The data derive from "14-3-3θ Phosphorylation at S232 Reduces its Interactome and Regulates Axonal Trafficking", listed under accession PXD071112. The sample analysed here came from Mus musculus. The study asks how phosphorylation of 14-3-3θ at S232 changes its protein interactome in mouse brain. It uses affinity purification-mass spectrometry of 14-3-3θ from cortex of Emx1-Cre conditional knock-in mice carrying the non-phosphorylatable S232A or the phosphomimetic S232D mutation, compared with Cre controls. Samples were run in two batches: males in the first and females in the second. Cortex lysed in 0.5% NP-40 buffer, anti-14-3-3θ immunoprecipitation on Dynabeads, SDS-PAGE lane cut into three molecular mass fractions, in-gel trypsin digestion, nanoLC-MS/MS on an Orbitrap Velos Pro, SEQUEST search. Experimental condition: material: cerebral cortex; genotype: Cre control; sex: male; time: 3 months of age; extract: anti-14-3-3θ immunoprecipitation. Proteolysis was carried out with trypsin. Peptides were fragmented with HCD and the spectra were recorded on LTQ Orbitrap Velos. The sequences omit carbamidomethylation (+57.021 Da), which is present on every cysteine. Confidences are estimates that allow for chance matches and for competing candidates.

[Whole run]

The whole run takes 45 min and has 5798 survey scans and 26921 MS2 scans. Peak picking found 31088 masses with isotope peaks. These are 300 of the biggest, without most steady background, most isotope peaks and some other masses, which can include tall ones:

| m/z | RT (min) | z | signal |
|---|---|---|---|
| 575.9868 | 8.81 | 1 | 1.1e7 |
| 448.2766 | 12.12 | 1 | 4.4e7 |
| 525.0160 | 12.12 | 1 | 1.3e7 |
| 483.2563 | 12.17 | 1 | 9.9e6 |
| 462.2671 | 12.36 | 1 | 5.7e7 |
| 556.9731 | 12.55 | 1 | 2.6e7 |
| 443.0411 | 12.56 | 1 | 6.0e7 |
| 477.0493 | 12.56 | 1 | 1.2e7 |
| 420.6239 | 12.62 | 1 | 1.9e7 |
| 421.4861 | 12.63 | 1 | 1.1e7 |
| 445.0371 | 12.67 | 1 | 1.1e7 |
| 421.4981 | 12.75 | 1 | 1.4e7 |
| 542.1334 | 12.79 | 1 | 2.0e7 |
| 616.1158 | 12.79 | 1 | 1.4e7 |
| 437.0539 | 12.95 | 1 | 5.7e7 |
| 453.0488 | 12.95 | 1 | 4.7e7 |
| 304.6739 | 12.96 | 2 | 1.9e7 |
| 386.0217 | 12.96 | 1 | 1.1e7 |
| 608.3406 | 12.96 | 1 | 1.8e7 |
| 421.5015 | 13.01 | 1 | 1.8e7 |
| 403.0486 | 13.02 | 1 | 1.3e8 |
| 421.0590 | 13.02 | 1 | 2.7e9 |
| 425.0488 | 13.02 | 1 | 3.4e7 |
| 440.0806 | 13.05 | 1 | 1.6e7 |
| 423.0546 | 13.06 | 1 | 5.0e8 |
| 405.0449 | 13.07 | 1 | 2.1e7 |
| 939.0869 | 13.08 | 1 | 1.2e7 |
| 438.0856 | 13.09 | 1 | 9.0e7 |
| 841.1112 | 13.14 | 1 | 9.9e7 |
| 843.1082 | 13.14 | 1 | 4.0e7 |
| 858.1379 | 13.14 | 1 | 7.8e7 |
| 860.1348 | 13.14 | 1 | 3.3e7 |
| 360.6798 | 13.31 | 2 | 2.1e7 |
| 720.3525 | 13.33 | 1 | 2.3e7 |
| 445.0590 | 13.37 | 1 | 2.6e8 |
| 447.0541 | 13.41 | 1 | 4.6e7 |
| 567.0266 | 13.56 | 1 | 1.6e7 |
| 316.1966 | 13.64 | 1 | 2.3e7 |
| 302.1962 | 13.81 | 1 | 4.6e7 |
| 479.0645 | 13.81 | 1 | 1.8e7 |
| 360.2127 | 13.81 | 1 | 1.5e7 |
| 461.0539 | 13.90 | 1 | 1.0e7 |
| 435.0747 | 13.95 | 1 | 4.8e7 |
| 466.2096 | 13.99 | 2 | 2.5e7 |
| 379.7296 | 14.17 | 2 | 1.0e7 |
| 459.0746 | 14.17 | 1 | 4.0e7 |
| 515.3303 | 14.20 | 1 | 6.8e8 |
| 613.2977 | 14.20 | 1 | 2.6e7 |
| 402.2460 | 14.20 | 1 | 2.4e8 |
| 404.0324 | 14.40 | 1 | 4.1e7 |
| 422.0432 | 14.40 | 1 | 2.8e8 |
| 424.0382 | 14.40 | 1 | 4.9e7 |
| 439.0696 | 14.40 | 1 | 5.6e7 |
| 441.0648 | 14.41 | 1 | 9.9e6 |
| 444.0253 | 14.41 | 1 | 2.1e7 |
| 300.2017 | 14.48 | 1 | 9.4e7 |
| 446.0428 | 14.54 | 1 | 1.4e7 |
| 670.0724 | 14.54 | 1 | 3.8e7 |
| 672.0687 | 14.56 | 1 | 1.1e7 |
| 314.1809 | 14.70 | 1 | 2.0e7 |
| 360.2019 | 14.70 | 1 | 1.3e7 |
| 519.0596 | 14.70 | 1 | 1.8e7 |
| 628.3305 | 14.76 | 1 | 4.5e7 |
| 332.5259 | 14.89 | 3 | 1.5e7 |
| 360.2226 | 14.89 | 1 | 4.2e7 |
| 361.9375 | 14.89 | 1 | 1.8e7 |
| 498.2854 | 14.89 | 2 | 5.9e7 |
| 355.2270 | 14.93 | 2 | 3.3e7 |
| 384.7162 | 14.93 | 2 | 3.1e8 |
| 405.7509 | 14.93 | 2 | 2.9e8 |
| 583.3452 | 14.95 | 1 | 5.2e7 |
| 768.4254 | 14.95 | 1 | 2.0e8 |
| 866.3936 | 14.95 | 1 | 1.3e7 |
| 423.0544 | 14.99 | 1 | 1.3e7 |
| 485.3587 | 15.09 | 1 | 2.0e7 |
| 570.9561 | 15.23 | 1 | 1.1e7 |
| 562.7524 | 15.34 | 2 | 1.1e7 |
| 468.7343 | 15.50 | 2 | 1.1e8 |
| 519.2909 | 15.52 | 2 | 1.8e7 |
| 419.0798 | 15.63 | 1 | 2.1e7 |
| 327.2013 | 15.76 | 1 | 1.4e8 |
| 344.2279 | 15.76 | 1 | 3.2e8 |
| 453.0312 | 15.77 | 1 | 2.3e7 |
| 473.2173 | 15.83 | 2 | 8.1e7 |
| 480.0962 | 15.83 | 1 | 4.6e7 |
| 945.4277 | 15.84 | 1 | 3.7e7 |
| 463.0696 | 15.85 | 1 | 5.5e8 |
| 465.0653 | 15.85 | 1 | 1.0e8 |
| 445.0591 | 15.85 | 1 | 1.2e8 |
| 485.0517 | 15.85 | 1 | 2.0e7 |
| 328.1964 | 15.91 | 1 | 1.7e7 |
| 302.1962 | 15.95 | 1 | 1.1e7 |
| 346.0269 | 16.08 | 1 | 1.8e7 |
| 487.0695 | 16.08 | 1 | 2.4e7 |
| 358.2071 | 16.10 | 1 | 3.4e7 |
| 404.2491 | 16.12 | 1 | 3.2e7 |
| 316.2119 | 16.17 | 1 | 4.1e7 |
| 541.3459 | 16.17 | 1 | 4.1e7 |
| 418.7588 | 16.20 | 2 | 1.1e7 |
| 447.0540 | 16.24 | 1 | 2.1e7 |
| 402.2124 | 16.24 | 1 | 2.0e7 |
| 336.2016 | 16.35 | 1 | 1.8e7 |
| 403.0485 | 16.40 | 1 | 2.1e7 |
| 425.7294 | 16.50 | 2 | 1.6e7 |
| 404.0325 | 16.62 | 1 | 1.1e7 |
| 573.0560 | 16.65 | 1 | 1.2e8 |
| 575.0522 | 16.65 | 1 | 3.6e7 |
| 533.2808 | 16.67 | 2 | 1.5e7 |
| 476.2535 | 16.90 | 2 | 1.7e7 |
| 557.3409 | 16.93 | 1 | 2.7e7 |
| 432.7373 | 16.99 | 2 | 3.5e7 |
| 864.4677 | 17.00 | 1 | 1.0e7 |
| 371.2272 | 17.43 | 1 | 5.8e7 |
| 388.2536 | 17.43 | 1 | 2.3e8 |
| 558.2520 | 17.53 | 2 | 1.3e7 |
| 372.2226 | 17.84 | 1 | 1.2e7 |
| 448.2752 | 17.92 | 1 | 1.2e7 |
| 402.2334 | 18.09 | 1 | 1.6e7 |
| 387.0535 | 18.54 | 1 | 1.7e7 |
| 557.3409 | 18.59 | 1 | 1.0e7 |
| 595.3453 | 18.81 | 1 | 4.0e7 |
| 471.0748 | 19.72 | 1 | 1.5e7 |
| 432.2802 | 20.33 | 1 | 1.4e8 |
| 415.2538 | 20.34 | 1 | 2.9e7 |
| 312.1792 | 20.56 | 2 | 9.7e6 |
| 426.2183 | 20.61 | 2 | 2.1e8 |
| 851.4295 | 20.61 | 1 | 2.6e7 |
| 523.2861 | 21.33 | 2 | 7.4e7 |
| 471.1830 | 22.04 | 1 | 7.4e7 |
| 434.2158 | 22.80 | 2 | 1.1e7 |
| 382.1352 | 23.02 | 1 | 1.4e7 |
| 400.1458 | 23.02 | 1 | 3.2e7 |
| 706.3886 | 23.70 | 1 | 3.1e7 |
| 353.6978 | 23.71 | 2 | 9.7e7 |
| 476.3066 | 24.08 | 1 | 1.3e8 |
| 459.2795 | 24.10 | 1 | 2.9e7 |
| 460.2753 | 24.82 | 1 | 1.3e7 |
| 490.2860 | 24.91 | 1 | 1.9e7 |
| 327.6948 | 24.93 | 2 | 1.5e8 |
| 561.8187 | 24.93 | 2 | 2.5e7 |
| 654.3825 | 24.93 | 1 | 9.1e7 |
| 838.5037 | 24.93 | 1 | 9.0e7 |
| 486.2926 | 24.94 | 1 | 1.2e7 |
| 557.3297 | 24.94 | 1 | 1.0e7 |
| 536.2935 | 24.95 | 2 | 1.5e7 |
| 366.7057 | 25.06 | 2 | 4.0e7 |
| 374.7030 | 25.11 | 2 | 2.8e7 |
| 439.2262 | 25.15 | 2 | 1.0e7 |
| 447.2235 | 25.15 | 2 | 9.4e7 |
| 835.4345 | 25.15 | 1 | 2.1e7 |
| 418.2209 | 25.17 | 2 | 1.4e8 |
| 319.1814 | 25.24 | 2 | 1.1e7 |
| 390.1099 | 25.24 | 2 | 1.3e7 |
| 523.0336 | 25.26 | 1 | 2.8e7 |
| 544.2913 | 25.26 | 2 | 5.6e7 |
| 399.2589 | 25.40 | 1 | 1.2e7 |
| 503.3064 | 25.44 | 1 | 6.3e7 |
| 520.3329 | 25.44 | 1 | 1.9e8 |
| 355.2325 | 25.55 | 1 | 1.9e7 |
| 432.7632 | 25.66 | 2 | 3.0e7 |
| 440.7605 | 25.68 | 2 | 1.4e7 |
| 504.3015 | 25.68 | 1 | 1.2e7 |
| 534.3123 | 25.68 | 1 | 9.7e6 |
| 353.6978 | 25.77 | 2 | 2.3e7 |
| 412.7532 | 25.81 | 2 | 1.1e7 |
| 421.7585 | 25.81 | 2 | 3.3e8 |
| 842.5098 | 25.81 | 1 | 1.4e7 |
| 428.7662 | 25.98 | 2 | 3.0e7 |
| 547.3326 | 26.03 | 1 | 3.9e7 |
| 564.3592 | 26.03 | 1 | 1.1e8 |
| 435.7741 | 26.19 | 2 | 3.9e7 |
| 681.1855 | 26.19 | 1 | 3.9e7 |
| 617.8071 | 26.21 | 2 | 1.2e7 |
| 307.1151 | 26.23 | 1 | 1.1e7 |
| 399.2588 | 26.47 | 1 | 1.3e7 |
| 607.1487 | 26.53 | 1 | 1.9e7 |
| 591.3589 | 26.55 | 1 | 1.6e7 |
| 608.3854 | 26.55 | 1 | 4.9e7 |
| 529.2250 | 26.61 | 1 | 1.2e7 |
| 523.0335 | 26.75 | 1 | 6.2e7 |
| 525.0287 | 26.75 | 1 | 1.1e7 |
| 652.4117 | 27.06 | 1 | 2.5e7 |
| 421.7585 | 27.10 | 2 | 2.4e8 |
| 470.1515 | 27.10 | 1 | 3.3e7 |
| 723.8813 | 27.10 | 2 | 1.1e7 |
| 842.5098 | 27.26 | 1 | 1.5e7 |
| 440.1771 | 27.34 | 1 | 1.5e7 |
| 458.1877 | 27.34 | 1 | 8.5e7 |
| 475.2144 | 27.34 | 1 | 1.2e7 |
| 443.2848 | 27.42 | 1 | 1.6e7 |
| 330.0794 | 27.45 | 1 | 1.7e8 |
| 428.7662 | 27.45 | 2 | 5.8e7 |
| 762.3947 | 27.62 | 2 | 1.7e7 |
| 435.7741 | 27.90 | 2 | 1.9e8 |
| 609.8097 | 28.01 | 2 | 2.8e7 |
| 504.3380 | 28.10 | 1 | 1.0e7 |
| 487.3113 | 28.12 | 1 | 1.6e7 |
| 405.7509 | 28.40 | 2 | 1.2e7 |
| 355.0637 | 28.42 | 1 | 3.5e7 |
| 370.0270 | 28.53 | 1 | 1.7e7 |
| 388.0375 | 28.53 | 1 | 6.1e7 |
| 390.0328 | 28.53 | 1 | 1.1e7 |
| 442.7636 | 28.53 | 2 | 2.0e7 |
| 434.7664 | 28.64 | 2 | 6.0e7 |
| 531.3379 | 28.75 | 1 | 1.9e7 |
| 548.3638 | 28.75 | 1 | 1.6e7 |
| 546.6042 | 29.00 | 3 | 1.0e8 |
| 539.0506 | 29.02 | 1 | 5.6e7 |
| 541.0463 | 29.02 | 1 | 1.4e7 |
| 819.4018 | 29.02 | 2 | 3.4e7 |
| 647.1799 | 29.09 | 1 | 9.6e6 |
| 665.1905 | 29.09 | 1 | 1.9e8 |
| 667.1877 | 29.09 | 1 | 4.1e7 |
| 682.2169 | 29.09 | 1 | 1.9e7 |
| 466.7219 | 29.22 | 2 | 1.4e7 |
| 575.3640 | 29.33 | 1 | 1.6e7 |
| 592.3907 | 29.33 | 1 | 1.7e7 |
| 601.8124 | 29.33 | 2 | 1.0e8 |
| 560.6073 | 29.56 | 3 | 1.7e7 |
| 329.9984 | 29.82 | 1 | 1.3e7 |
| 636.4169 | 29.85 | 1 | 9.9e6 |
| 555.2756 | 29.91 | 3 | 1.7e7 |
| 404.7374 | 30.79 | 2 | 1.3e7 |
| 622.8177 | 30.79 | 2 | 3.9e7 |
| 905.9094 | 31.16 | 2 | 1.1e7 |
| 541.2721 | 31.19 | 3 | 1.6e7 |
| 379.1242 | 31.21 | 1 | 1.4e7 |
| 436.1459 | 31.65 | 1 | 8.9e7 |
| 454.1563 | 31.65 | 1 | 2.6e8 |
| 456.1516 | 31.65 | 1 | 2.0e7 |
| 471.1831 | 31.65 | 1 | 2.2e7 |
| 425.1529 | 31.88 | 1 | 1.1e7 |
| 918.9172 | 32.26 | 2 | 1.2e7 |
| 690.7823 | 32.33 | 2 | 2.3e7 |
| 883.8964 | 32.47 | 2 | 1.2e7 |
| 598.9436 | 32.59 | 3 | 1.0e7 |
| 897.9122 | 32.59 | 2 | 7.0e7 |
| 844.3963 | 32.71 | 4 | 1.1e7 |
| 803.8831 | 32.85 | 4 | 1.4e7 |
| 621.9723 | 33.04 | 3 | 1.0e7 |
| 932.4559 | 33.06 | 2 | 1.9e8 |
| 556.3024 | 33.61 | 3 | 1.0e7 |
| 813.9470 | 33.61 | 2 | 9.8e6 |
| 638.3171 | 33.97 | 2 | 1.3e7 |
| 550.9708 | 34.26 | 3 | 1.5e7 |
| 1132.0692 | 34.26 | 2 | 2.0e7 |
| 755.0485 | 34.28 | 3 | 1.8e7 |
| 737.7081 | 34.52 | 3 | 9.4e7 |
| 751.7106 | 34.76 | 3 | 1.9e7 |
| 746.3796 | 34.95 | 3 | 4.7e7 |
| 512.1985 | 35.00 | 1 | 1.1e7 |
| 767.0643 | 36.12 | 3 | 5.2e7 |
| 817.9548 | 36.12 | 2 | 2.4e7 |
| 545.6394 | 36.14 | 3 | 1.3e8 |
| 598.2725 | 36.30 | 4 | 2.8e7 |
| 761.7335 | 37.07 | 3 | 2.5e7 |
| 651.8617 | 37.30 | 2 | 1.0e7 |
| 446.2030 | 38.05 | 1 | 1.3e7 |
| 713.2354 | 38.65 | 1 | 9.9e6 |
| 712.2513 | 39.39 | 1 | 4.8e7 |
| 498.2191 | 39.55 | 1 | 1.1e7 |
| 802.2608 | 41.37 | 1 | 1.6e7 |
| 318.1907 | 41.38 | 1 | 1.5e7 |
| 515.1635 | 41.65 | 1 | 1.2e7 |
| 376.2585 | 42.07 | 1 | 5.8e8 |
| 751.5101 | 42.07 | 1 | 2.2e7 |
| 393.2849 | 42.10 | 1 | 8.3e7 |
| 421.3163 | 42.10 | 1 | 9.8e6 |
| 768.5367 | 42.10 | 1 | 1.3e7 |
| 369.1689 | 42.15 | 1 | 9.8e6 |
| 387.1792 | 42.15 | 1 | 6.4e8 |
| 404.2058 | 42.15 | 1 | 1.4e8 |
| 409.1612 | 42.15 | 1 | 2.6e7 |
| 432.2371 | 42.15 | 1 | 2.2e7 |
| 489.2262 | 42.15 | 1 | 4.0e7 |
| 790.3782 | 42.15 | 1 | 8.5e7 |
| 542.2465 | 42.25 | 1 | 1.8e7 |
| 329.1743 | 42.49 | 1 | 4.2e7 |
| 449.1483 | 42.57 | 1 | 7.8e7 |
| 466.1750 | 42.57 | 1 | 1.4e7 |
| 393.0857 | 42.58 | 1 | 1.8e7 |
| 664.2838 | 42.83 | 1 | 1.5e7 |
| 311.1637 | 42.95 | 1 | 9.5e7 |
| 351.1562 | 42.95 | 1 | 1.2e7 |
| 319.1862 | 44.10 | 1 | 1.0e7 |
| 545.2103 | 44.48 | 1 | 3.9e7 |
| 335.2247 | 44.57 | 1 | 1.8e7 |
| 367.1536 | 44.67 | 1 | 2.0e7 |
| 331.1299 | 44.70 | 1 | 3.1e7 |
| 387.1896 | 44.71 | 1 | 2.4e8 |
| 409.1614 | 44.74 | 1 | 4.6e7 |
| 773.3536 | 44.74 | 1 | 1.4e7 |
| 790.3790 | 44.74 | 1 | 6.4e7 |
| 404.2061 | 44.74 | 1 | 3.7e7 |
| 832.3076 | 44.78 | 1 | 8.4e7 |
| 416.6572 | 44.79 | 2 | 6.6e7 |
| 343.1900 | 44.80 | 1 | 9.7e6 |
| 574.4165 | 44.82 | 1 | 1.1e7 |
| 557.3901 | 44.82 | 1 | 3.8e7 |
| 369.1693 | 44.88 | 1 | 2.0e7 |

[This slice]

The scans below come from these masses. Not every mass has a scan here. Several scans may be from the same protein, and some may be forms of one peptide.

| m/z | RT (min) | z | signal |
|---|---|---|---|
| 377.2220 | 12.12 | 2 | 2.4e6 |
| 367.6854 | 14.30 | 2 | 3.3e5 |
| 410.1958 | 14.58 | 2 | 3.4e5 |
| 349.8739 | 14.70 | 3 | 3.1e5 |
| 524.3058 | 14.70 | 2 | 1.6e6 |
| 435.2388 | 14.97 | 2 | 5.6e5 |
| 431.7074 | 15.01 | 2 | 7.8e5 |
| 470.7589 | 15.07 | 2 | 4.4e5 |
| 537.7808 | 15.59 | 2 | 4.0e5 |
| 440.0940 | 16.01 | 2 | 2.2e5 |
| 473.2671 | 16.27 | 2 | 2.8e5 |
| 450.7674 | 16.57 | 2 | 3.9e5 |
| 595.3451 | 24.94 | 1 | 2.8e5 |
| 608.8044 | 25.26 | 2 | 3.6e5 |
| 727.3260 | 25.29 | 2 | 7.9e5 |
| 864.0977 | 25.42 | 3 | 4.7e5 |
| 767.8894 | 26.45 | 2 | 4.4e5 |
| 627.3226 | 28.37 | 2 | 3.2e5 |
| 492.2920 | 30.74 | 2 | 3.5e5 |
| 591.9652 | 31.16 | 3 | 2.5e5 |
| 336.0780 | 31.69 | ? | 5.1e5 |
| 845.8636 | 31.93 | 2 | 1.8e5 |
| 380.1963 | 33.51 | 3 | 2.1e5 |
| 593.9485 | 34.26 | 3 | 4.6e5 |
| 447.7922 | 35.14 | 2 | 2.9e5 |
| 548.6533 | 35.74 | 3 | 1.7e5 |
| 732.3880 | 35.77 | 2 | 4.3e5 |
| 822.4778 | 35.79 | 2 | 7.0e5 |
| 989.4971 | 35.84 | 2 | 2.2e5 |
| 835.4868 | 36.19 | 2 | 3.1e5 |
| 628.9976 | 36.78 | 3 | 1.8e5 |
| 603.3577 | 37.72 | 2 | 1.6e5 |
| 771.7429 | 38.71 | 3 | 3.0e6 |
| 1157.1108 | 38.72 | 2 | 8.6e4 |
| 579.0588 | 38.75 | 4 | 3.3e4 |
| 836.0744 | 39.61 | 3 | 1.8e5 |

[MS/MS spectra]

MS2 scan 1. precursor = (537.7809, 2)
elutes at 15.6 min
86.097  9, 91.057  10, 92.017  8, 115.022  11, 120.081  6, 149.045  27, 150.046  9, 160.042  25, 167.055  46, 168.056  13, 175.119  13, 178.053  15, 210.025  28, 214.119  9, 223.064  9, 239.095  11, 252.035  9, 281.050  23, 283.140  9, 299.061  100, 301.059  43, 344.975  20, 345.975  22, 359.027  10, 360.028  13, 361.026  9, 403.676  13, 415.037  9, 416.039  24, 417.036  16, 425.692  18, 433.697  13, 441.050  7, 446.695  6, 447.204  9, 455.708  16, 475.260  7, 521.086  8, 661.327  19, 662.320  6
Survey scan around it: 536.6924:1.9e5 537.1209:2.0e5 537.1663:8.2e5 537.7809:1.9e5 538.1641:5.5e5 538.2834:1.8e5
Ranked matches: {"VNSLGETAQR": "fairly high"}
Protein: Spectrin alpha chain, non-erythrocytic 1 (Sptan1, P16546)
Peak identities: y6 at 661.33; y1 at 175.12; b2 at 214.12; b3-H2O at 283.14; immonium L/I at 86.10; y4 at 475.26

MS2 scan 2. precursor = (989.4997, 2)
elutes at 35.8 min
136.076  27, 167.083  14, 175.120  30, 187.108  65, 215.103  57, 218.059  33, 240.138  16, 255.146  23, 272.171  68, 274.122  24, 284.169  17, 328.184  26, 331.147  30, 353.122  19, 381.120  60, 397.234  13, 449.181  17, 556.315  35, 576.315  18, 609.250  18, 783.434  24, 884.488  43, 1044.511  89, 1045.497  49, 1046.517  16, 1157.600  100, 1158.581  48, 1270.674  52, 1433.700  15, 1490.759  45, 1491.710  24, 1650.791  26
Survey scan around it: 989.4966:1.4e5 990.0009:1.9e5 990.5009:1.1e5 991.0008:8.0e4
Ranked matches: {"DVLCGYLLCTNIGNIPR": "high"}
Protein: Disintegrin and metalloproteinase domain-containing protein 22 (Adam22, Q9R1V6)
Peak identities: y10 at 1157.60; y9 at 1044.51; y2 at 272.17; a2 at 187.11; int CGY at 381.12; b2 at 215.10; y11 at 1270.67; y13 at 1490.76; y8 at 884.49; y5 at 556.32; int CG at 218.06; y1 at 175.12; immonium Y at 136.08; y14 at 1650.79; b3 at 328.18; y7 at 783.43; y2-NH3 at 255.15

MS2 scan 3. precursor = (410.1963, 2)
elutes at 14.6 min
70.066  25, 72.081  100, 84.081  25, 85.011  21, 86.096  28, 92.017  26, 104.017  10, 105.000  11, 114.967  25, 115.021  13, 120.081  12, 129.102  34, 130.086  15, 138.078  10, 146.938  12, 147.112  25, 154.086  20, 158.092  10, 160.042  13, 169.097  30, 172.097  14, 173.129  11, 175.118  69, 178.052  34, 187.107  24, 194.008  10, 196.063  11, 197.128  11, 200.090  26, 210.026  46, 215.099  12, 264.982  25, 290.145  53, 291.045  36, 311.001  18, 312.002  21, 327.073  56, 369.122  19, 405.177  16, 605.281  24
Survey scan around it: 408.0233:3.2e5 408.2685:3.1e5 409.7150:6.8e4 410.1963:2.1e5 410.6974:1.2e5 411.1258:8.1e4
Ranked matches: {"VDSIDDR": "low"}
Protein: Spectrin beta chain, non-erythrocytic 1 (Sptbn1, Q62261), if the peptide is right
Peak identities: immonium V at 72.08; y1 at 175.12; y2 at 290.15; immonium L/I at 86.10; y5 at 605.28; a2 at 187.11; y3 at 405.18; b2 at 215.10; y1-NH3 at 158.09

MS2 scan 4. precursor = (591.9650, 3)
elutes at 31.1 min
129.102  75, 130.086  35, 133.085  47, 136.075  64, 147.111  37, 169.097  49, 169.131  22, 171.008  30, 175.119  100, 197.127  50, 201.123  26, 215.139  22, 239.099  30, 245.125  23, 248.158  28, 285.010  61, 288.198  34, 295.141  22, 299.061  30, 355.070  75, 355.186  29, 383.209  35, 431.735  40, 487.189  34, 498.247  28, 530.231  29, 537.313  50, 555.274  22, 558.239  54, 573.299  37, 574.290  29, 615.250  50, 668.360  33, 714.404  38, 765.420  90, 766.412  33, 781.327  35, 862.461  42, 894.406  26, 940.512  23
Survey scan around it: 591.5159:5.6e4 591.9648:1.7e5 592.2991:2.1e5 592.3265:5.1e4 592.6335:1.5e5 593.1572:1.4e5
Ranked matches: {"FSDHAGPSIPPAVSYTK": "high"}
Protein: Serine/threonine-protein kinase MARK1 (Mark1, Q8VHJ5)
Peak identities: y7 at 765.42; y1-H2O at 129.10; immonium Y at 136.08; b5 at 558.24; b6 at 615.25; y8 at 862.46; y8(2+) at 431.74; y1 at 147.11; y1-NH3 at 130.09; y7(2+) at 383.21; b8-H2O at 781.33; b4 at 487.19; y6 at 668.36; a5 at 530.23; y2 at 248.16; y4 at 498.25; b9-H2O at 894.41

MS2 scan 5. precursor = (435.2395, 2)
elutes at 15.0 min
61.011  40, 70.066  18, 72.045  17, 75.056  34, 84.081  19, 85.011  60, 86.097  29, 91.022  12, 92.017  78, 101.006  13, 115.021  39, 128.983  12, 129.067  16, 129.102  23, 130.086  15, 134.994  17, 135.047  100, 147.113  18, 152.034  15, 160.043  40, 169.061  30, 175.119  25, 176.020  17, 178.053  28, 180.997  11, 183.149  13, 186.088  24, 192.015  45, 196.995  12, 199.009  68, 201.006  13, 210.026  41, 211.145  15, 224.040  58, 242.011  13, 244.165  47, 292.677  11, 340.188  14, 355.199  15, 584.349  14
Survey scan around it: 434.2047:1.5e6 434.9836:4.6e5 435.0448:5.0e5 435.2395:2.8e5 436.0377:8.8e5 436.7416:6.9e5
Ranked matches: {"LTHELEK": "low"}
Protein: Girdin (Ccdc88a, Q5SNZ0), if the peptide is right
Peak identities: immonium L/I at 86.10; y1-H2O at 129.10; immonium K-NH3 at 84.08; y1 at 147.11; y1-NH3 at 130.09

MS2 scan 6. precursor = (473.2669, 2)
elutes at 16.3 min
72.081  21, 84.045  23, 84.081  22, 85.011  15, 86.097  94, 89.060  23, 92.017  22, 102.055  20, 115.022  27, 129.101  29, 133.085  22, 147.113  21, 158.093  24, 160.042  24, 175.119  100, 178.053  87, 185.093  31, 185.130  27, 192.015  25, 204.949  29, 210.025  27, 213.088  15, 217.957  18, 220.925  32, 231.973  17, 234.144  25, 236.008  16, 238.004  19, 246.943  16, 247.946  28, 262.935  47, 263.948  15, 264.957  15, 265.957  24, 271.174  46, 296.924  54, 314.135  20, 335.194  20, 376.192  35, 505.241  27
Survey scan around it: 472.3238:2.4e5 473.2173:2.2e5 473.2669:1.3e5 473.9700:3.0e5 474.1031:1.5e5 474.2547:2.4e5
Ranked matches: {"(+26)-TGEVVVTSK": "very low"}
Protein: SRC kinase signaling inhibitor 1 (Srcin1, Q9QWI6), if the peptide is right
Peak identities: b2 at 185.09; y1-H2O at 129.10; y2 at 234.14; immonium E-H2O at 84.05; immonium K-NH3 at 84.08; immonium V at 72.08; y1 at 147.11; immonium E at 102.06; b3 at 314.14; y3 at 335.19

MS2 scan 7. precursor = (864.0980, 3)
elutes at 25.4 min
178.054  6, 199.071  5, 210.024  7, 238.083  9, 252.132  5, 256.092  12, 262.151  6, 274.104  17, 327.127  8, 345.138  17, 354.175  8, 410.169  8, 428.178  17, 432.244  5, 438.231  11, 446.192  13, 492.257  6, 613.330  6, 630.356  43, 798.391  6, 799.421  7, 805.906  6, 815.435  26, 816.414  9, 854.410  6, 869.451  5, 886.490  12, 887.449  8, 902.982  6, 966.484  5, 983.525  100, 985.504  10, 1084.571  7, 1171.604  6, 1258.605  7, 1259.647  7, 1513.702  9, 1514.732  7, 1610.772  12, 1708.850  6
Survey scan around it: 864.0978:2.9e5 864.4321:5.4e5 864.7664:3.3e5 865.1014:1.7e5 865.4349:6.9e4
Ranked matches: {"(ac)-SSGATPVSGPPPPSASSTPAGQPTAVSR": "low"}
Protein: SRC kinase signaling inhibitor 1 (Srcin1, Q9QWI6), if the peptide is right
Peak identities: y10 at 983.53; y6 at 630.36; y8 at 815.44; b3 at 274.10; b5-H2O at 428.18; b4 at 345.14; b5 at 446.19; b3-H2O at 256.09; int PVSGP at 438.23; b4-H2O at 327.13; int PAGQ at 354.18; y11 at 1084.57; y17(2+) at 805.91; y6-NH3 at 613.33; y2 at 262.15; y12 at 1171.60; y10-NH3 at 966.48; b2-H2O at 199.07; int GPP at 252.13; y9-NH3 at 869.45

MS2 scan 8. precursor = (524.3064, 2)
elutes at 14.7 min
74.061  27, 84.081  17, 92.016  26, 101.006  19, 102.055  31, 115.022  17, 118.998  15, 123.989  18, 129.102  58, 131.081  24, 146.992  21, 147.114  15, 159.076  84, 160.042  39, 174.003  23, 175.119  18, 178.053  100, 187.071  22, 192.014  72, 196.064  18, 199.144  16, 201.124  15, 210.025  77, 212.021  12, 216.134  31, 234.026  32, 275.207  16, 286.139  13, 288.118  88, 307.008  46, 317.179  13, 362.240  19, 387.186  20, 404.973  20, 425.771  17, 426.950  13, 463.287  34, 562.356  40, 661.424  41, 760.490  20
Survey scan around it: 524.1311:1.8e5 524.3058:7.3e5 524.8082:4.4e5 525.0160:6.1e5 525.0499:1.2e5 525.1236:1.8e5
Ranked matches: {"TGEVVVTSKK": "high"}
Protein: SRC kinase signaling inhibitor 1 (Srcin1, Q9QWI6)
Peak identities: b3 at 288.12; b2 at 159.08; y1-H2O at 129.10; y6 at 661.42; y5 at 562.36; y4 at 463.29; immonium E at 102.06; a1 at 74.06; a2 at 131.08; y7 at 760.49; b4 at 387.19; y3 at 362.24; immonium K-NH3 at 84.08; y2 at 275.21; y1 at 147.11; int GEV at 286.14; int TSK at 317.18

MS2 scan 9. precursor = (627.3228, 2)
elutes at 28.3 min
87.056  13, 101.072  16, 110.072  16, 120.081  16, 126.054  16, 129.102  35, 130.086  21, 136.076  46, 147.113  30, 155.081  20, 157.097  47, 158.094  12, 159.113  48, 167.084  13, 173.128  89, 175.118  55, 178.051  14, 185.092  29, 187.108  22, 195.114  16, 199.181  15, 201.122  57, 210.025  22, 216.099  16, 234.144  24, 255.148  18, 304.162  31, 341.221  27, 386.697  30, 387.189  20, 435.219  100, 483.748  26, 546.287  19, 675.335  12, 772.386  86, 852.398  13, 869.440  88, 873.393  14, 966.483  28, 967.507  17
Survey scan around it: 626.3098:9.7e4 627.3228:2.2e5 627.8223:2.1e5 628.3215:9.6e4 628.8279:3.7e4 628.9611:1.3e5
Ranked matches: {"SLSPPPELEER": "high"}
Protein: Tuberin (Tsc2, Q61037)
Peak identities: y7(2+) at 435.22; a2 at 173.13; y7 at 869.44; y6 at 772.39; b2 at 201.12; y1 at 175.12; int SP-CO at 157.10; y2 at 304.16; y6(2+) at 386.70; int SP at 185.09; y8 at 966.48; y8(2+) at 483.75; y4 at 546.29; int PP at 195.11; y7-NH3 at 852.40; y5 at 675.34; y1-NH3 at 158.09

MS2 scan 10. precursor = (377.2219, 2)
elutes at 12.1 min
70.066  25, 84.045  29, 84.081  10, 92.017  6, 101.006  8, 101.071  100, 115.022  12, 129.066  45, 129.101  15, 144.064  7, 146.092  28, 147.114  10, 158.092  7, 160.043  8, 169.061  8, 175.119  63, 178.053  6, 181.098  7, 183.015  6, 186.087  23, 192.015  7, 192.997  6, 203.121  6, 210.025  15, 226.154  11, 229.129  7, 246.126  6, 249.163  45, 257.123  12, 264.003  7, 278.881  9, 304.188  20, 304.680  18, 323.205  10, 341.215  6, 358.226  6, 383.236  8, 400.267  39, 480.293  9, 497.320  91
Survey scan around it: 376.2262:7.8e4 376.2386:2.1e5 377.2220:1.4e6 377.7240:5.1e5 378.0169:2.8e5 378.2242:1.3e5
Ranked matches: {"QGAPKPR": "medium"}
Protein: Pre-mRNA-splicing factor SYF1 (Xab2, Q9DCD2), if the peptide is right
Peak identities: a1 at 101.07; y4 at 497.32; y1 at 175.12; y4(2+) at 249.16; int GA at 129.07; y3 at 400.27; immonium Q-NH3 at 84.05; immonium P at 70.07; b2 at 186.09; y6-NH3(2+) at 304.68; b3 at 257.12; int PK at 226.15; int PKP at 323.21; immonium K-NH3 at 84.08; y4-NH3 at 480.29; b2-NH3 at 169.06; y3-NH3 at 383.24; a2 at 158.09; a3 at 229.13

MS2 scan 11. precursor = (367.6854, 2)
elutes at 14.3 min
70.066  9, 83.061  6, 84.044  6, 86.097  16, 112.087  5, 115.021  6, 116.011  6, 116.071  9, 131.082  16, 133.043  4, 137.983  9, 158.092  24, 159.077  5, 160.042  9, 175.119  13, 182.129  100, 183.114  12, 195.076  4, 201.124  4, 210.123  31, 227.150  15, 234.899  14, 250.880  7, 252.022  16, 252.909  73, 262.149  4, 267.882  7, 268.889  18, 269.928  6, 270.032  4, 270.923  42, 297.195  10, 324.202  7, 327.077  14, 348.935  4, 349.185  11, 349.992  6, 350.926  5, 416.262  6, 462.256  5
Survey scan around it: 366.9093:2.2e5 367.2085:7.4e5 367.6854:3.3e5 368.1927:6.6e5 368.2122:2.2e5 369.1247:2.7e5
Ranked matches: {"SACGALR": "fairly high"}
Protein: Catenin delta-2 (Ctnnd2, O35927)
Peak identities: y1-NH3 at 158.09; immonium L/I at 86.10; a2 at 131.08; y1 at 175.12; y4 at 416.26; immonium R-NH3 at 112.09; b2 at 159.08; immonium C(cam) at 133.04

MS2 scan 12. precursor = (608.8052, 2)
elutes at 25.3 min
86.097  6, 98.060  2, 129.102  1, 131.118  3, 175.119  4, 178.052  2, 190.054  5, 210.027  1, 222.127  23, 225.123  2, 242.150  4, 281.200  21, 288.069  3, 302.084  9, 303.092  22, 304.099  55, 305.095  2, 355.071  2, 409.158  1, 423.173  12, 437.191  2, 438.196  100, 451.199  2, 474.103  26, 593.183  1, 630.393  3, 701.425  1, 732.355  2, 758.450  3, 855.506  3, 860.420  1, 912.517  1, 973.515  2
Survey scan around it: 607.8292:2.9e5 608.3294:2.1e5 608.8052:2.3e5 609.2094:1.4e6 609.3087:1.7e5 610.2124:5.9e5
Ranked matches: {"(ac)-M(ox)DGPGASAVVVR": "fairly high"}
Protein: SH3 and multiple ankyrin repeat domains protein 3 (Shank3, Q4ACU6)
Peak identities: b1 at 190.05; y1 at 175.12; y6 at 630.39; y8 at 758.45; y9 at 855.51; y7 at 701.43; y10 at 912.52

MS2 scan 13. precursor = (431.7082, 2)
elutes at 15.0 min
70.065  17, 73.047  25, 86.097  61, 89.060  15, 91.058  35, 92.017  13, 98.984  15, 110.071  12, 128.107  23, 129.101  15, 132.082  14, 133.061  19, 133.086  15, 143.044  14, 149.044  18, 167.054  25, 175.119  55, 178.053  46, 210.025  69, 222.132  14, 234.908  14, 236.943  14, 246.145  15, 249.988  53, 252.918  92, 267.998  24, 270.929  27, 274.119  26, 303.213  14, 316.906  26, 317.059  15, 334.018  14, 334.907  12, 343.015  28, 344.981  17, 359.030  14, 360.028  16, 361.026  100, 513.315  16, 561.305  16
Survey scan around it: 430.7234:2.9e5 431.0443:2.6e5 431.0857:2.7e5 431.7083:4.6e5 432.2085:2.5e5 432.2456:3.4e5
Ranked matches: {"M(ox)DSPQIR": "fairly high"}
Protein: SLIT-ROBO Rho GTPase-activating protein 2 (Srgap2, Q91Z67)
Peak identities: immonium L/I at 86.10; y1 at 175.12; immonium P at 70.07; y4 at 513.32

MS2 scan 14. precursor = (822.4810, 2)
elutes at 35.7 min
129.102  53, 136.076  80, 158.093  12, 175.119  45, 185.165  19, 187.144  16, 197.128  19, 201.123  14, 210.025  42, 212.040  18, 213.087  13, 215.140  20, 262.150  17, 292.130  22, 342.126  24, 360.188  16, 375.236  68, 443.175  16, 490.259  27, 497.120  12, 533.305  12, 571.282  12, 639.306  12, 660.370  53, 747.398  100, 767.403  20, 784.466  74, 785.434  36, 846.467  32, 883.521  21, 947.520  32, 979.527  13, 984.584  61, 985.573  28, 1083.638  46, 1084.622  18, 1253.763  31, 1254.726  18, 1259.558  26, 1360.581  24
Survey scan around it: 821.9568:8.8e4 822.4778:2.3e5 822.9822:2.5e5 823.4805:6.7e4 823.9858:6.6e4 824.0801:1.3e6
Ranked matches: {"AGYVGLVTVPVATLAGR": "fairly high"}
Protein: Ras/Rap GTPase-activating protein SynGAP (Syngap1, F6SEU4)
Peak identities: immonium Y at 136.08; y8 at 784.47; y10 at 984.58; b7 at 660.37; y11 at 1083.64; y1 at 175.12; y13 at 1253.76; b3 at 292.13; y1-NH3 at 158.09

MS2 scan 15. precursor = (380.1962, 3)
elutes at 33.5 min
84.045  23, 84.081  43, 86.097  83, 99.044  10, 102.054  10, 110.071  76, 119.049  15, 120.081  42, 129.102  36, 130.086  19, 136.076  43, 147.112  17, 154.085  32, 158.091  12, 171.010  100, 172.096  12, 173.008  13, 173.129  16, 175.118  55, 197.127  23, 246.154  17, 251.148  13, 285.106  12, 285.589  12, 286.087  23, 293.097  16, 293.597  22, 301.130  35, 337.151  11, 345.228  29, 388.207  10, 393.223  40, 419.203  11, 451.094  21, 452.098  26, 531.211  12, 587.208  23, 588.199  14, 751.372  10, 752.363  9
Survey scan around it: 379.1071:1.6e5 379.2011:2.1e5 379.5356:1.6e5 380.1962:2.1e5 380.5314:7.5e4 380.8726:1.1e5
Ranked matches: {"LHHYQDGIR": "fairly high"}
Protein: HECT-type E3 ubiquitin transferase (Herc1, E9PZP8)
Peak identities: immonium L/I at 86.10; immonium H at 110.07; y1 at 175.12; immonium Y at 136.08; y3 at 345.23; immonium Q-NH3 at 84.05; b2 at 251.15; y1-NH3 at 158.09; y6 at 751.37; b3 at 388.21

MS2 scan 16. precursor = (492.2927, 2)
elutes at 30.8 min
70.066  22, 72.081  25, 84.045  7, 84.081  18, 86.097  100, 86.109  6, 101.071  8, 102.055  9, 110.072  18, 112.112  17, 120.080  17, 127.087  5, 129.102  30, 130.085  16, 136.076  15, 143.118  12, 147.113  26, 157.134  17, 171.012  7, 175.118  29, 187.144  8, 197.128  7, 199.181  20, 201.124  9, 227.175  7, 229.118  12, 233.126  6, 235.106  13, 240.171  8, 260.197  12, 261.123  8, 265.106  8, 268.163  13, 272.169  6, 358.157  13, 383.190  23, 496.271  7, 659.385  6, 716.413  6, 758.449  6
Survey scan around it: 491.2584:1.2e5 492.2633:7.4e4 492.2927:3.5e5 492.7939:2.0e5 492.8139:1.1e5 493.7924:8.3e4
Ranked matches: {"(+26)-IQDIEVLK": "fairly high"}
Protein: Leucine-rich glioma-inactivated protein 1 (Lgi1, Q9JIA1)
Peak identities: immonium L/I at 86.10; y1-H2O at 129.10; y1 at 147.11; immonium V at 72.08; b3 at 383.19; immonium K-NH3 at 84.08; a1 at 112.11; y1-NH3 at 130.09; b2 at 268.16; int DIE at 358.16; y2 at 260.20; int DI at 229.12; immonium E at 102.06; int DI-CO at 201.12; immonium Q at 101.07; a2 at 240.17; immonium E-H2O at 84.05; b4 at 496.27; y6 at 716.41

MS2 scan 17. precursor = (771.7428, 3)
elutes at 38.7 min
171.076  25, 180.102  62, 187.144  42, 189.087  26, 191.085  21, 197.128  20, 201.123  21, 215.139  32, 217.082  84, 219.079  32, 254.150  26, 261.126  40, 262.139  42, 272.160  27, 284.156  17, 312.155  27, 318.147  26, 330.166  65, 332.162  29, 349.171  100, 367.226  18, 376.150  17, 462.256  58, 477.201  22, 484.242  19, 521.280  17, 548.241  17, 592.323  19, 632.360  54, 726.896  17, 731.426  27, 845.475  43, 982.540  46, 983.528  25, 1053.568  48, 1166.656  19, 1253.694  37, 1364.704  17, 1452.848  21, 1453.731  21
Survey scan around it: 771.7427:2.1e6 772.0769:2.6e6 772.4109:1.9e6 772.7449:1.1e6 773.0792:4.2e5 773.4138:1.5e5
Ranked matches: {"TDLM(ox)AVTLAQSLAHNVGIISDK": "high"}
Protein: Disintegrin and metalloproteinase domain-containing protein 22 (Adam22, Q9R1V6)
Peak identities: y3 at 349.17; b2 at 217.08; b3 at 330.17; y4 at 462.26; y6 at 632.36; y10 at 1053.57; y9 at 982.54; y8 at 845.48; int TL-CO at 187.14; y2 at 262.14; int LM(ox) at 261.13; y12 at 1253.69; int M(ox)A at 219.08; int TL at 215.14; int LM(ox)A at 332.16; int AVT at 272.16; y7 at 731.43; b3-H2O at 312.16; a2 at 189.09; int M(ox)AV at 318.15; int AVT-H2O at 254.15; y19-H2O(2+) at 983.53; b4 at 477.20; int M(ox)A-CO at 191.09; int VT at 201.12; int TL-H2O at 197.13; y11 at 1166.66; b5-CH4SO at 484.24; b5 at 548.24; y13-NH3 at 1364.70; y14(2+) at 726.90

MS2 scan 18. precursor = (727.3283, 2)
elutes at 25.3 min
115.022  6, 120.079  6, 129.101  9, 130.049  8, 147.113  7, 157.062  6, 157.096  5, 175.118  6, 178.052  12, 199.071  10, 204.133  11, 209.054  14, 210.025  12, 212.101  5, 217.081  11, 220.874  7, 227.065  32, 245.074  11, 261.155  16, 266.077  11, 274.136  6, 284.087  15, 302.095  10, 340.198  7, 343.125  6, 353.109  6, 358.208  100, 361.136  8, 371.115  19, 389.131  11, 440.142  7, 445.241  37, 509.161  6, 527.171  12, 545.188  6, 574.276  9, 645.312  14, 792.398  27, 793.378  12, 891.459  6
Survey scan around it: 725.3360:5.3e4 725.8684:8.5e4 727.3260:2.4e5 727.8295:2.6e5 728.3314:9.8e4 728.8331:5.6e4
Ranked matches: {"(ac)-DSGSSSVFAESPGGK": "fairly high"}
Protein: SRC kinase signaling inhibitor 1 (Srcin1, Q9QWI6)
Peak identities: y4 at 358.21; y5 at 445.24; b2-H2O at 227.07; y8 at 792.40; b4-H2O at 371.12; y3 at 261.16; b3-H2O at 284.09; y7 at 645.31; y2 at 204.13; b2 at 245.07; a2 at 217.08; b4 at 389.13; b3 at 302.10; y1-H2O at 129.10; y6 at 574.28; a1 at 130.05; a4 at 361.14; y1 at 147.11; y4-H2O at 340.20; y9 at 891.46; b6-H2O at 545.19; immonium F at 120.08; int PGG at 212.10

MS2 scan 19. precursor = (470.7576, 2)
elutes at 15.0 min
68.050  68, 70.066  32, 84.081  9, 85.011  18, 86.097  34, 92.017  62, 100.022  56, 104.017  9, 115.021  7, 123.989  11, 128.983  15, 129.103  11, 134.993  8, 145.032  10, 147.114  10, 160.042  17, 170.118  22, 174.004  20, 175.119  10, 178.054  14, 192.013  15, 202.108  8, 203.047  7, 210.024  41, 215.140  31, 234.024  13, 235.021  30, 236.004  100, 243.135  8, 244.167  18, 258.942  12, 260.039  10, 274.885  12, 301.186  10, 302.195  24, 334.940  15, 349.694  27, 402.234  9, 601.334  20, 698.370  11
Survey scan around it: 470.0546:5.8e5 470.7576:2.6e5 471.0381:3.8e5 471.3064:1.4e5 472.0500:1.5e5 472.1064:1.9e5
Ranked matches: {"LEPGAATGPK": "high"}
Protein: Membrane-associated phosphatidylinositol transfer protein 2 (Pitpnm2, Q6ZPQ6)
Peak identities: immonium L/I at 86.10; immonium P at 70.07; a2 at 215.14; y8(2+) at 349.69; y7 at 601.33; y2 at 244.17; y1-H2O at 129.10; y8 at 698.37; y1 at 147.11; y3 at 301.19; y4 at 402.23; immonium K-NH3 at 84.08; b2 at 243.14

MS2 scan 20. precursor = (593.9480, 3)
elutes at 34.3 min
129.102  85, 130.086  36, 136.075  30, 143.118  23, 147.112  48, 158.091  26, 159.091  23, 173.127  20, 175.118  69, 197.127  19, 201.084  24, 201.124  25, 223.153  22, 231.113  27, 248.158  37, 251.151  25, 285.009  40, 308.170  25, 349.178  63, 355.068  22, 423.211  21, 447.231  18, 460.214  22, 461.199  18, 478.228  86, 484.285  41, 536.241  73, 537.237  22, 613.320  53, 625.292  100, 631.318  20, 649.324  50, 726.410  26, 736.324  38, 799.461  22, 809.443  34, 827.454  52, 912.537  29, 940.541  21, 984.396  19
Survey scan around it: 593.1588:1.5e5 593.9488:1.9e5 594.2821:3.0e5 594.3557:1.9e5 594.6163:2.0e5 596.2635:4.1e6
Ranked matches: {"(ac)-ADAVHLFSGSQFESSR": "low"}
Protein: Disintegrin and metalloproteinase domain-containing protein 22 (Adam22, Q9R1V6), if the peptide is right
Peak identities: y5 at 625.29; y4 at 478.23; b5 at 536.24; y1 at 175.12; y3 at 349.18; b6 at 649.32; y6-NH3 at 736.32; y1-NH3 at 158.09; int AVH at 308.17; int HL at 251.15; a2 at 201.08; y4-H2O at 460.21; int HL-CO at 223.15; b6-H2O at 631.32; y4-NH3 at 461.20

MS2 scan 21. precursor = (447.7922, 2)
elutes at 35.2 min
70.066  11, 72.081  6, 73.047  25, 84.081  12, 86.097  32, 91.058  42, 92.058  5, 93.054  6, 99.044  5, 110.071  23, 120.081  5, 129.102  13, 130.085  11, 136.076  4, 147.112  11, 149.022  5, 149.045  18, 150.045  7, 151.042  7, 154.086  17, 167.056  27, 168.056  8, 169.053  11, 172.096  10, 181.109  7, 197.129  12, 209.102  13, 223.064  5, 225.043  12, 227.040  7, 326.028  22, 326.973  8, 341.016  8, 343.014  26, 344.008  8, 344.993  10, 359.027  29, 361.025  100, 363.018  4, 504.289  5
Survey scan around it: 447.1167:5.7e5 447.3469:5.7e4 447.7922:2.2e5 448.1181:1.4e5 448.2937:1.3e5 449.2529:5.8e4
Ranked matches: unknown

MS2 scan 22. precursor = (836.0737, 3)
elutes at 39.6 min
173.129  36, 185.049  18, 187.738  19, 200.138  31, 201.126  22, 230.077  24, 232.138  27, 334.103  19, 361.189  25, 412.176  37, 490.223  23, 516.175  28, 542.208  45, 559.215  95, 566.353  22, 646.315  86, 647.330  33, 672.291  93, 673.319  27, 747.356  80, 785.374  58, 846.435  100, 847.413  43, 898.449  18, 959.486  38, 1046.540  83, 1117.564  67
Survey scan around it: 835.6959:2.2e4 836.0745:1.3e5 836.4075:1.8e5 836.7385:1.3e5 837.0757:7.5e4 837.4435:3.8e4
Ranked matches: {"(+26)-QAADM(ox)ILLDDNFASIVTGVEEGR": "fairly high"}
Protein: Sodium/potassium-transporting ATPase subunit alpha-3 (Atp1a3, Q6PIC6) (or a close relative)
Peak identities: y8 at 846.44; b5 at 559.22; b6 at 672.29; y6 at 646.32; y10 at 1046.54; y7 at 747.36; y11 at 1117.56; b7 at 785.37; b4 at 412.18; y2 at 232.14; y3 at 361.19; int DN at 230.08; y4 at 490.22; int ADM(ox) at 334.10; b8 at 898.45

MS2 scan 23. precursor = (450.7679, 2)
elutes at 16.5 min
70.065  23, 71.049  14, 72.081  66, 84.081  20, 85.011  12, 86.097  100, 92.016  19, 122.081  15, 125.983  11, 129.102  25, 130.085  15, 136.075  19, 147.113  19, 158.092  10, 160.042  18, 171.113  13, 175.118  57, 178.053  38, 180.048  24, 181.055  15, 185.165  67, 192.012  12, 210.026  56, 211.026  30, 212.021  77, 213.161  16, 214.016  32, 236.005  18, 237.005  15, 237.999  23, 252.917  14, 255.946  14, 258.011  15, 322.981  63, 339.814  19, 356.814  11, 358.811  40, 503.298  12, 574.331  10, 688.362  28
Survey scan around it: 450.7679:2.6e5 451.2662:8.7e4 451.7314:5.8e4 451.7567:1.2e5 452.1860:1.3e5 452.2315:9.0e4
Ranked matches: {"VLNATVQR": "high"}
Protein: HECT domain E3 ubiquitin protein ligase 4 (Hectd4, E9Q2E4)
Peak identities: immonium L/I at 86.10; a2 at 185.17; immonium V at 72.08; y1 at 175.12; y6 at 688.36; b2 at 213.16; y4 at 503.30; y1-NH3 at 158.09; y5 at 574.33

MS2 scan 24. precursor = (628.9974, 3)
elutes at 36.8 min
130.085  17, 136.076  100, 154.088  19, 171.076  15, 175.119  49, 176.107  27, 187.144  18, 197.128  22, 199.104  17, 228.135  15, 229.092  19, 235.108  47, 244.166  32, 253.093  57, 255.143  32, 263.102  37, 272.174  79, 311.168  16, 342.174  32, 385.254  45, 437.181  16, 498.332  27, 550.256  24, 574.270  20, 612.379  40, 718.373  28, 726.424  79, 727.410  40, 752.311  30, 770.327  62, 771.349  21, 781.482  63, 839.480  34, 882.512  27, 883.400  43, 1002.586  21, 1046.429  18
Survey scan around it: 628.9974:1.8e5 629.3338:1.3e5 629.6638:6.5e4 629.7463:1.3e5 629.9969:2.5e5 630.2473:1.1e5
Ranked matches: {"DHTTLSDIYLNNIIPR": "high"}
Protein: SLIT-ROBO Rho GTPase-activating protein 2 (Srgap2, Q91Z67)
Peak identities: immonium Y at 136.08; y6 at 726.42; y2 at 272.17; b7 at 770.33; b2 at 253.09; y1 at 175.12; y3 at 385.25; b8 at 883.40; y5 at 612.38; y2-NH3 at 255.14; int LNN at 342.17; b7-H2O at 752.31; y4 at 498.33; b5-H2O at 550.26; y8 at 1002.59; int NN at 229.09; b4-H2O at 437.18; int LN at 228.14

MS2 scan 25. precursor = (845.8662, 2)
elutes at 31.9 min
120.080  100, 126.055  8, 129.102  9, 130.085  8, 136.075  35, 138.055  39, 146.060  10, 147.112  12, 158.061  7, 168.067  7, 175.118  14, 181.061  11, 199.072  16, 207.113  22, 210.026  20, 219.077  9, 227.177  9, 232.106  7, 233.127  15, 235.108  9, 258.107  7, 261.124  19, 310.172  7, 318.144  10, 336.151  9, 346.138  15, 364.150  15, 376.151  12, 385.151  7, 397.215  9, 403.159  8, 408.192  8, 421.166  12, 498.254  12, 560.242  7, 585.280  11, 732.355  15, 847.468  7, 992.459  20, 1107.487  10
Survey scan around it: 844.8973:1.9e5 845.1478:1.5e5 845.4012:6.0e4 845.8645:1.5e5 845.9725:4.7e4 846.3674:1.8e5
Ranked matches: {"(ac)-SSFGYDPYFSTSYK": "high"}
Protein: Neurofilament light polypeptide (Nefl, P08551)
Peak identities: immonium F at 120.08; immonium Y at 136.08; int SF-CO at 207.11; y8 at 992.46; int PY at 261.12; b2-H2O at 199.07; b3 at 364.15; b3-H2O at 346.14; int PY-CO at 233.13; y6 at 732.36; y4 at 498.25; y1 at 147.11; b4 at 421.17; y5 at 585.28; y9 at 1107.49; y3 at 397.22; int SF at 235.11; a3 at 336.15; y1-H2O at 129.10; b4-H2O at 403.16; y1-NH3 at 130.09; y2 at 310.17

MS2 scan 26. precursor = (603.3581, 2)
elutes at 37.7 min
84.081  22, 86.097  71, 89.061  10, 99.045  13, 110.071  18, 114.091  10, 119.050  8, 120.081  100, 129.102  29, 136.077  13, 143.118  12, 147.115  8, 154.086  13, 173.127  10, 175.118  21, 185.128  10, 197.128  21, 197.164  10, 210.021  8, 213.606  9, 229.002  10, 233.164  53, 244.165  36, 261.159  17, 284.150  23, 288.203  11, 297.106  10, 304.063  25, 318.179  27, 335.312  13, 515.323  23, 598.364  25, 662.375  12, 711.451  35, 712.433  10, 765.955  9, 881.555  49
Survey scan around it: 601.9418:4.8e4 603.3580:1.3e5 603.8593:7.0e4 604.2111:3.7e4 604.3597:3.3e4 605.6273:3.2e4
Ranked matches: {"FLGILM(ox)GVAIR": "high"}
Protein: HECT-type E3 ubiquitin transferase (Herc1, E9PZP8)
Peak identities: immonium F at 120.08; immonium L/I at 86.10; a2 at 233.16; y9-CH4SO at 881.56; y7-CH4SO at 711.45; b3 at 318.18; y6-CH4SO at 598.36; y5 at 515.32; y1 at 175.12; b2 at 261.16; y6 at 662.38; y2 at 288.20; int AI at 185.13

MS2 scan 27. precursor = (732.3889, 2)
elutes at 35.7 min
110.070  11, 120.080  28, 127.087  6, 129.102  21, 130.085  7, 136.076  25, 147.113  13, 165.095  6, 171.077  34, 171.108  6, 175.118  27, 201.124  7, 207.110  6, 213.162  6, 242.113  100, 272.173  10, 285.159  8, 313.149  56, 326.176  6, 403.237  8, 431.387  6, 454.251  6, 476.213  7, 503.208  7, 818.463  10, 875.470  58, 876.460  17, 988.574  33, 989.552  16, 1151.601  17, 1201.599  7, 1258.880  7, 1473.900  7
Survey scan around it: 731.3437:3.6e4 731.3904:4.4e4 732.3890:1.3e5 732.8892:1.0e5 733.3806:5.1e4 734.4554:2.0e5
Ranked matches: {"(+26)-SGAAYIGGICSLLR": "fairly high"}
Protein: Disintegrin and metalloproteinase domain-containing protein 22 (Adam22, Q9R1V6)
Peak identities: b3 at 242.11; y8 at 875.47; b4 at 313.15; b2 at 171.08; y9 at 988.57; y1 at 175.12; immonium Y at 136.08; y10 at 1151.60; y7 at 818.46; b5 at 476.21; int SL at 201.12

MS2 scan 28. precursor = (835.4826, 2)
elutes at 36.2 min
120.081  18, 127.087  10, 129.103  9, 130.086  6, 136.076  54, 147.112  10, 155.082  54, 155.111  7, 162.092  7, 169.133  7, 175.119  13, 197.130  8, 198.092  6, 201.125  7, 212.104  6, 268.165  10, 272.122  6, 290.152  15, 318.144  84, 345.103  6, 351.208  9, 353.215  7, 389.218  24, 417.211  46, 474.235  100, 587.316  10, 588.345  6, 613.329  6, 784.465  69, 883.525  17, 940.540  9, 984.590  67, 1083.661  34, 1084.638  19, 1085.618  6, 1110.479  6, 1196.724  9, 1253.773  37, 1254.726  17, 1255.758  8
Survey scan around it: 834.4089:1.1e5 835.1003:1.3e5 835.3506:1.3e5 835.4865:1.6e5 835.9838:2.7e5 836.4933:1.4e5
Against scan 14, the neutral mass is about 26.00 Da heavier. Shared peaks include that scan's y1, y8, y10, y11 and y13.
Ranked matches: {"(+26)-AGYVGLVTVPVATLAGR": "fairly high"}
Protein: Ras/Rap GTPase-activating protein SynGAP (Syngap1, F6SEU4)
Peak identities: b5 at 474.24; b3 at 318.14; y8 at 784.47; y10 at 984.59; immonium Y at 136.08; b2 at 155.08; b4 at 417.21; y13 at 1253.77; y11 at 1083.66; a4 at 389.22; b13 at 1254.73; y9 at 883.53; a3 at 290.15; y1 at 175.12; int PVA at 268.17; a2 at 127.09; b6 at 587.32; y12 at 1196.72; int VP at 197.13; int VT at 201.13; int VP-CO at 169.13; y6 at 588.35

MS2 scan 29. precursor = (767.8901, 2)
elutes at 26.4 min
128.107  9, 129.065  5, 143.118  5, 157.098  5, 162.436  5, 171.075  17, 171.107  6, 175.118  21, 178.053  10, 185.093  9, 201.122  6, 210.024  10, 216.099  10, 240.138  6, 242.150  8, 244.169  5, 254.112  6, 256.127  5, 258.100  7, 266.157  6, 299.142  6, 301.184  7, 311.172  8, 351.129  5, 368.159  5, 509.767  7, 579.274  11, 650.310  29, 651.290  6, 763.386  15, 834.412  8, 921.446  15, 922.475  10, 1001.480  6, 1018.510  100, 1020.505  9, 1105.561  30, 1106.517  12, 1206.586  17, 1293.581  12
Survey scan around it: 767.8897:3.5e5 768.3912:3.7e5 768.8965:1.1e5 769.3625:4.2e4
Ranked matches: {"AGLSTSPSAIASTSER": "high"}
Protein: HECT-type E3 ubiquitin transferase (Herc1, E9PZP8)
Peak identities: y10 at 1018.51; y11 at 1105.56; y6 at 650.31; y1 at 175.12; y12 at 1206.59; y7 at 763.39; y9 at 921.45; y5 at 579.27; int SP at 185.09; b3 at 242.15; y8 at 834.41; b4-H2O at 311.17; y10(2+) at 509.77; int LS at 201.12; y10-NH3 at 1001.48; b2 at 129.07; int PSA at 256.13; int SP-CO at 157.10

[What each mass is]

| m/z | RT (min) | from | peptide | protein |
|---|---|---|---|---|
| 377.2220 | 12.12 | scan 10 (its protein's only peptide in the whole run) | QGAPKPR (uncertain) | Xab2, if the peptide is right (rests on one peptide) |
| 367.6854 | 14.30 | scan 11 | SACGALR | Ctnnd2 |
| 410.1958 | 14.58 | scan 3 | VDSIDDR (only a guess) | Sptbn1, if the peptide is right |
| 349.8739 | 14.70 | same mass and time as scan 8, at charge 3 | TGEVVVTSKK | Srcin1 |
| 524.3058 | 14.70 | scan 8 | TGEVVVTSKK | Srcin1 |
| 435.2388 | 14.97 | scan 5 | LTHELEK (uncertain) | Ccdc88a, if the peptide is right |
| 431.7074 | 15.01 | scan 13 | M(ox)DSPQIR | Srgap2 |
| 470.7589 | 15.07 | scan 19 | LEPGAATGPK | Pitpnm2 |
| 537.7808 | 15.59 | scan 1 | VNSLGETAQR | Sptan1 |
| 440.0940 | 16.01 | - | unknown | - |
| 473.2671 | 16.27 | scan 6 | (+26)-TGEVVVTSK (only a guess) | Srcin1, if the peptide is right |
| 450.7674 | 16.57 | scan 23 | VLNATVQR | Hectd4 |
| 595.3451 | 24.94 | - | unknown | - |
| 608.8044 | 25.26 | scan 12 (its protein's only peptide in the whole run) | (ac)-M(ox)DGPGASAVVVR | Shank3 (rests on one peptide) |
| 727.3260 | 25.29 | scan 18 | (ac)-DSGSSSVFAESPGGK | Srcin1 |
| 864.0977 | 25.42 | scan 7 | (ac)-SSGATPVSGPPPPSASSTPAGQPTAVSR (only a guess) | Srcin1, if the peptide is right |
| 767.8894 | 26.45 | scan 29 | AGLSTSPSAIASTSER | Herc1 |
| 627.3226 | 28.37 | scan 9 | SLSPPPELEER | Tsc2 |
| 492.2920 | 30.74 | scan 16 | (+26)-IQDIEVLK | Lgi1 |
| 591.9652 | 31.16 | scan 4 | FSDHAGPSIPPAVSYTK | Mark1 |
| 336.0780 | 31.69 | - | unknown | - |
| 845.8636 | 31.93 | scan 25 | (ac)-SSFGYDPYFSTSYK | Nefl |
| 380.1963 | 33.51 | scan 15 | LHHYQDGIR | Herc1 |
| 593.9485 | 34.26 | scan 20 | (ac)-ADAVHLFSGSQFESSR (only a guess) | Adam22, if the peptide is right |
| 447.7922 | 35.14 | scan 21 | unknown | - |
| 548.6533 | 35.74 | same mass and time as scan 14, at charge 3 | AGYVGLVTVPVATLAGR | Syngap1 |
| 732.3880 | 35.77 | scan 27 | (+26)-SGAAYIGGICSLLR | Adam22 |
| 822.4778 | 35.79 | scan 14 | AGYVGLVTVPVATLAGR | Syngap1 |
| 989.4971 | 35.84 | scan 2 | DVLCGYLLCTNIGNIPR | Adam22 |
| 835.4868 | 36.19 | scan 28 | (+26)-AGYVGLVTVPVATLAGR | Syngap1 |
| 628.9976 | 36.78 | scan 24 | DHTTLSDIYLNNIIPR | Srgap2 |
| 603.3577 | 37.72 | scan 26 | FLGILM(ox)GVAIR | Herc1 |
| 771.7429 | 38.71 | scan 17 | TDLM(ox)AVTLAQSLAHNVGIISDK | Adam22 |
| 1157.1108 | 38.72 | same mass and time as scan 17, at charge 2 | TDLM(ox)AVTLAQSLAHNVGIISDK | Adam22 |
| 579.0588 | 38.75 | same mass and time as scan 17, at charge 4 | TDLM(ox)AVTLAQSLAHNVGIISDK | Adam22 |
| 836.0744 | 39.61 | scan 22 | (+26)-QAADM(ox)ILLDDNFASIVTGVEEGR | Atp1a3 (or a close relative) |

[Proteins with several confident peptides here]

- Scans 2, 17 and 27: 3 peptides of Disintegrin and metalloproteinase domain-containing protein 22 (Adam22, Q9R1V6). These scans cover residues 338-351, 361-382 and 595-611 of its 904 residues. Scan 20 may belong here too.
- Scans 8 and 18: 2 peptides of SRC kinase signaling inhibitor 1 (Srcin1, Q9QWI6). These scans cover residues 578-592 and 1091-1100 of its 1250 residues. Scans 6 and 7 may belong here too.
- Scans 13 and 24: 2 peptides of SLIT-ROBO Rho GTPase-activating protein 2 (Srgap2, Q91Z67). These scans cover residues 112-127 and 914-920 of its 1071 residues.
- Scans 15, 26 and 29: 3 peptides of HECT-type E3 ubiquitin transferase (Herc1, E9PZP8). These scans cover residues 1703-1711, 3231-3246 and 4579-4589 of its 4859 residues.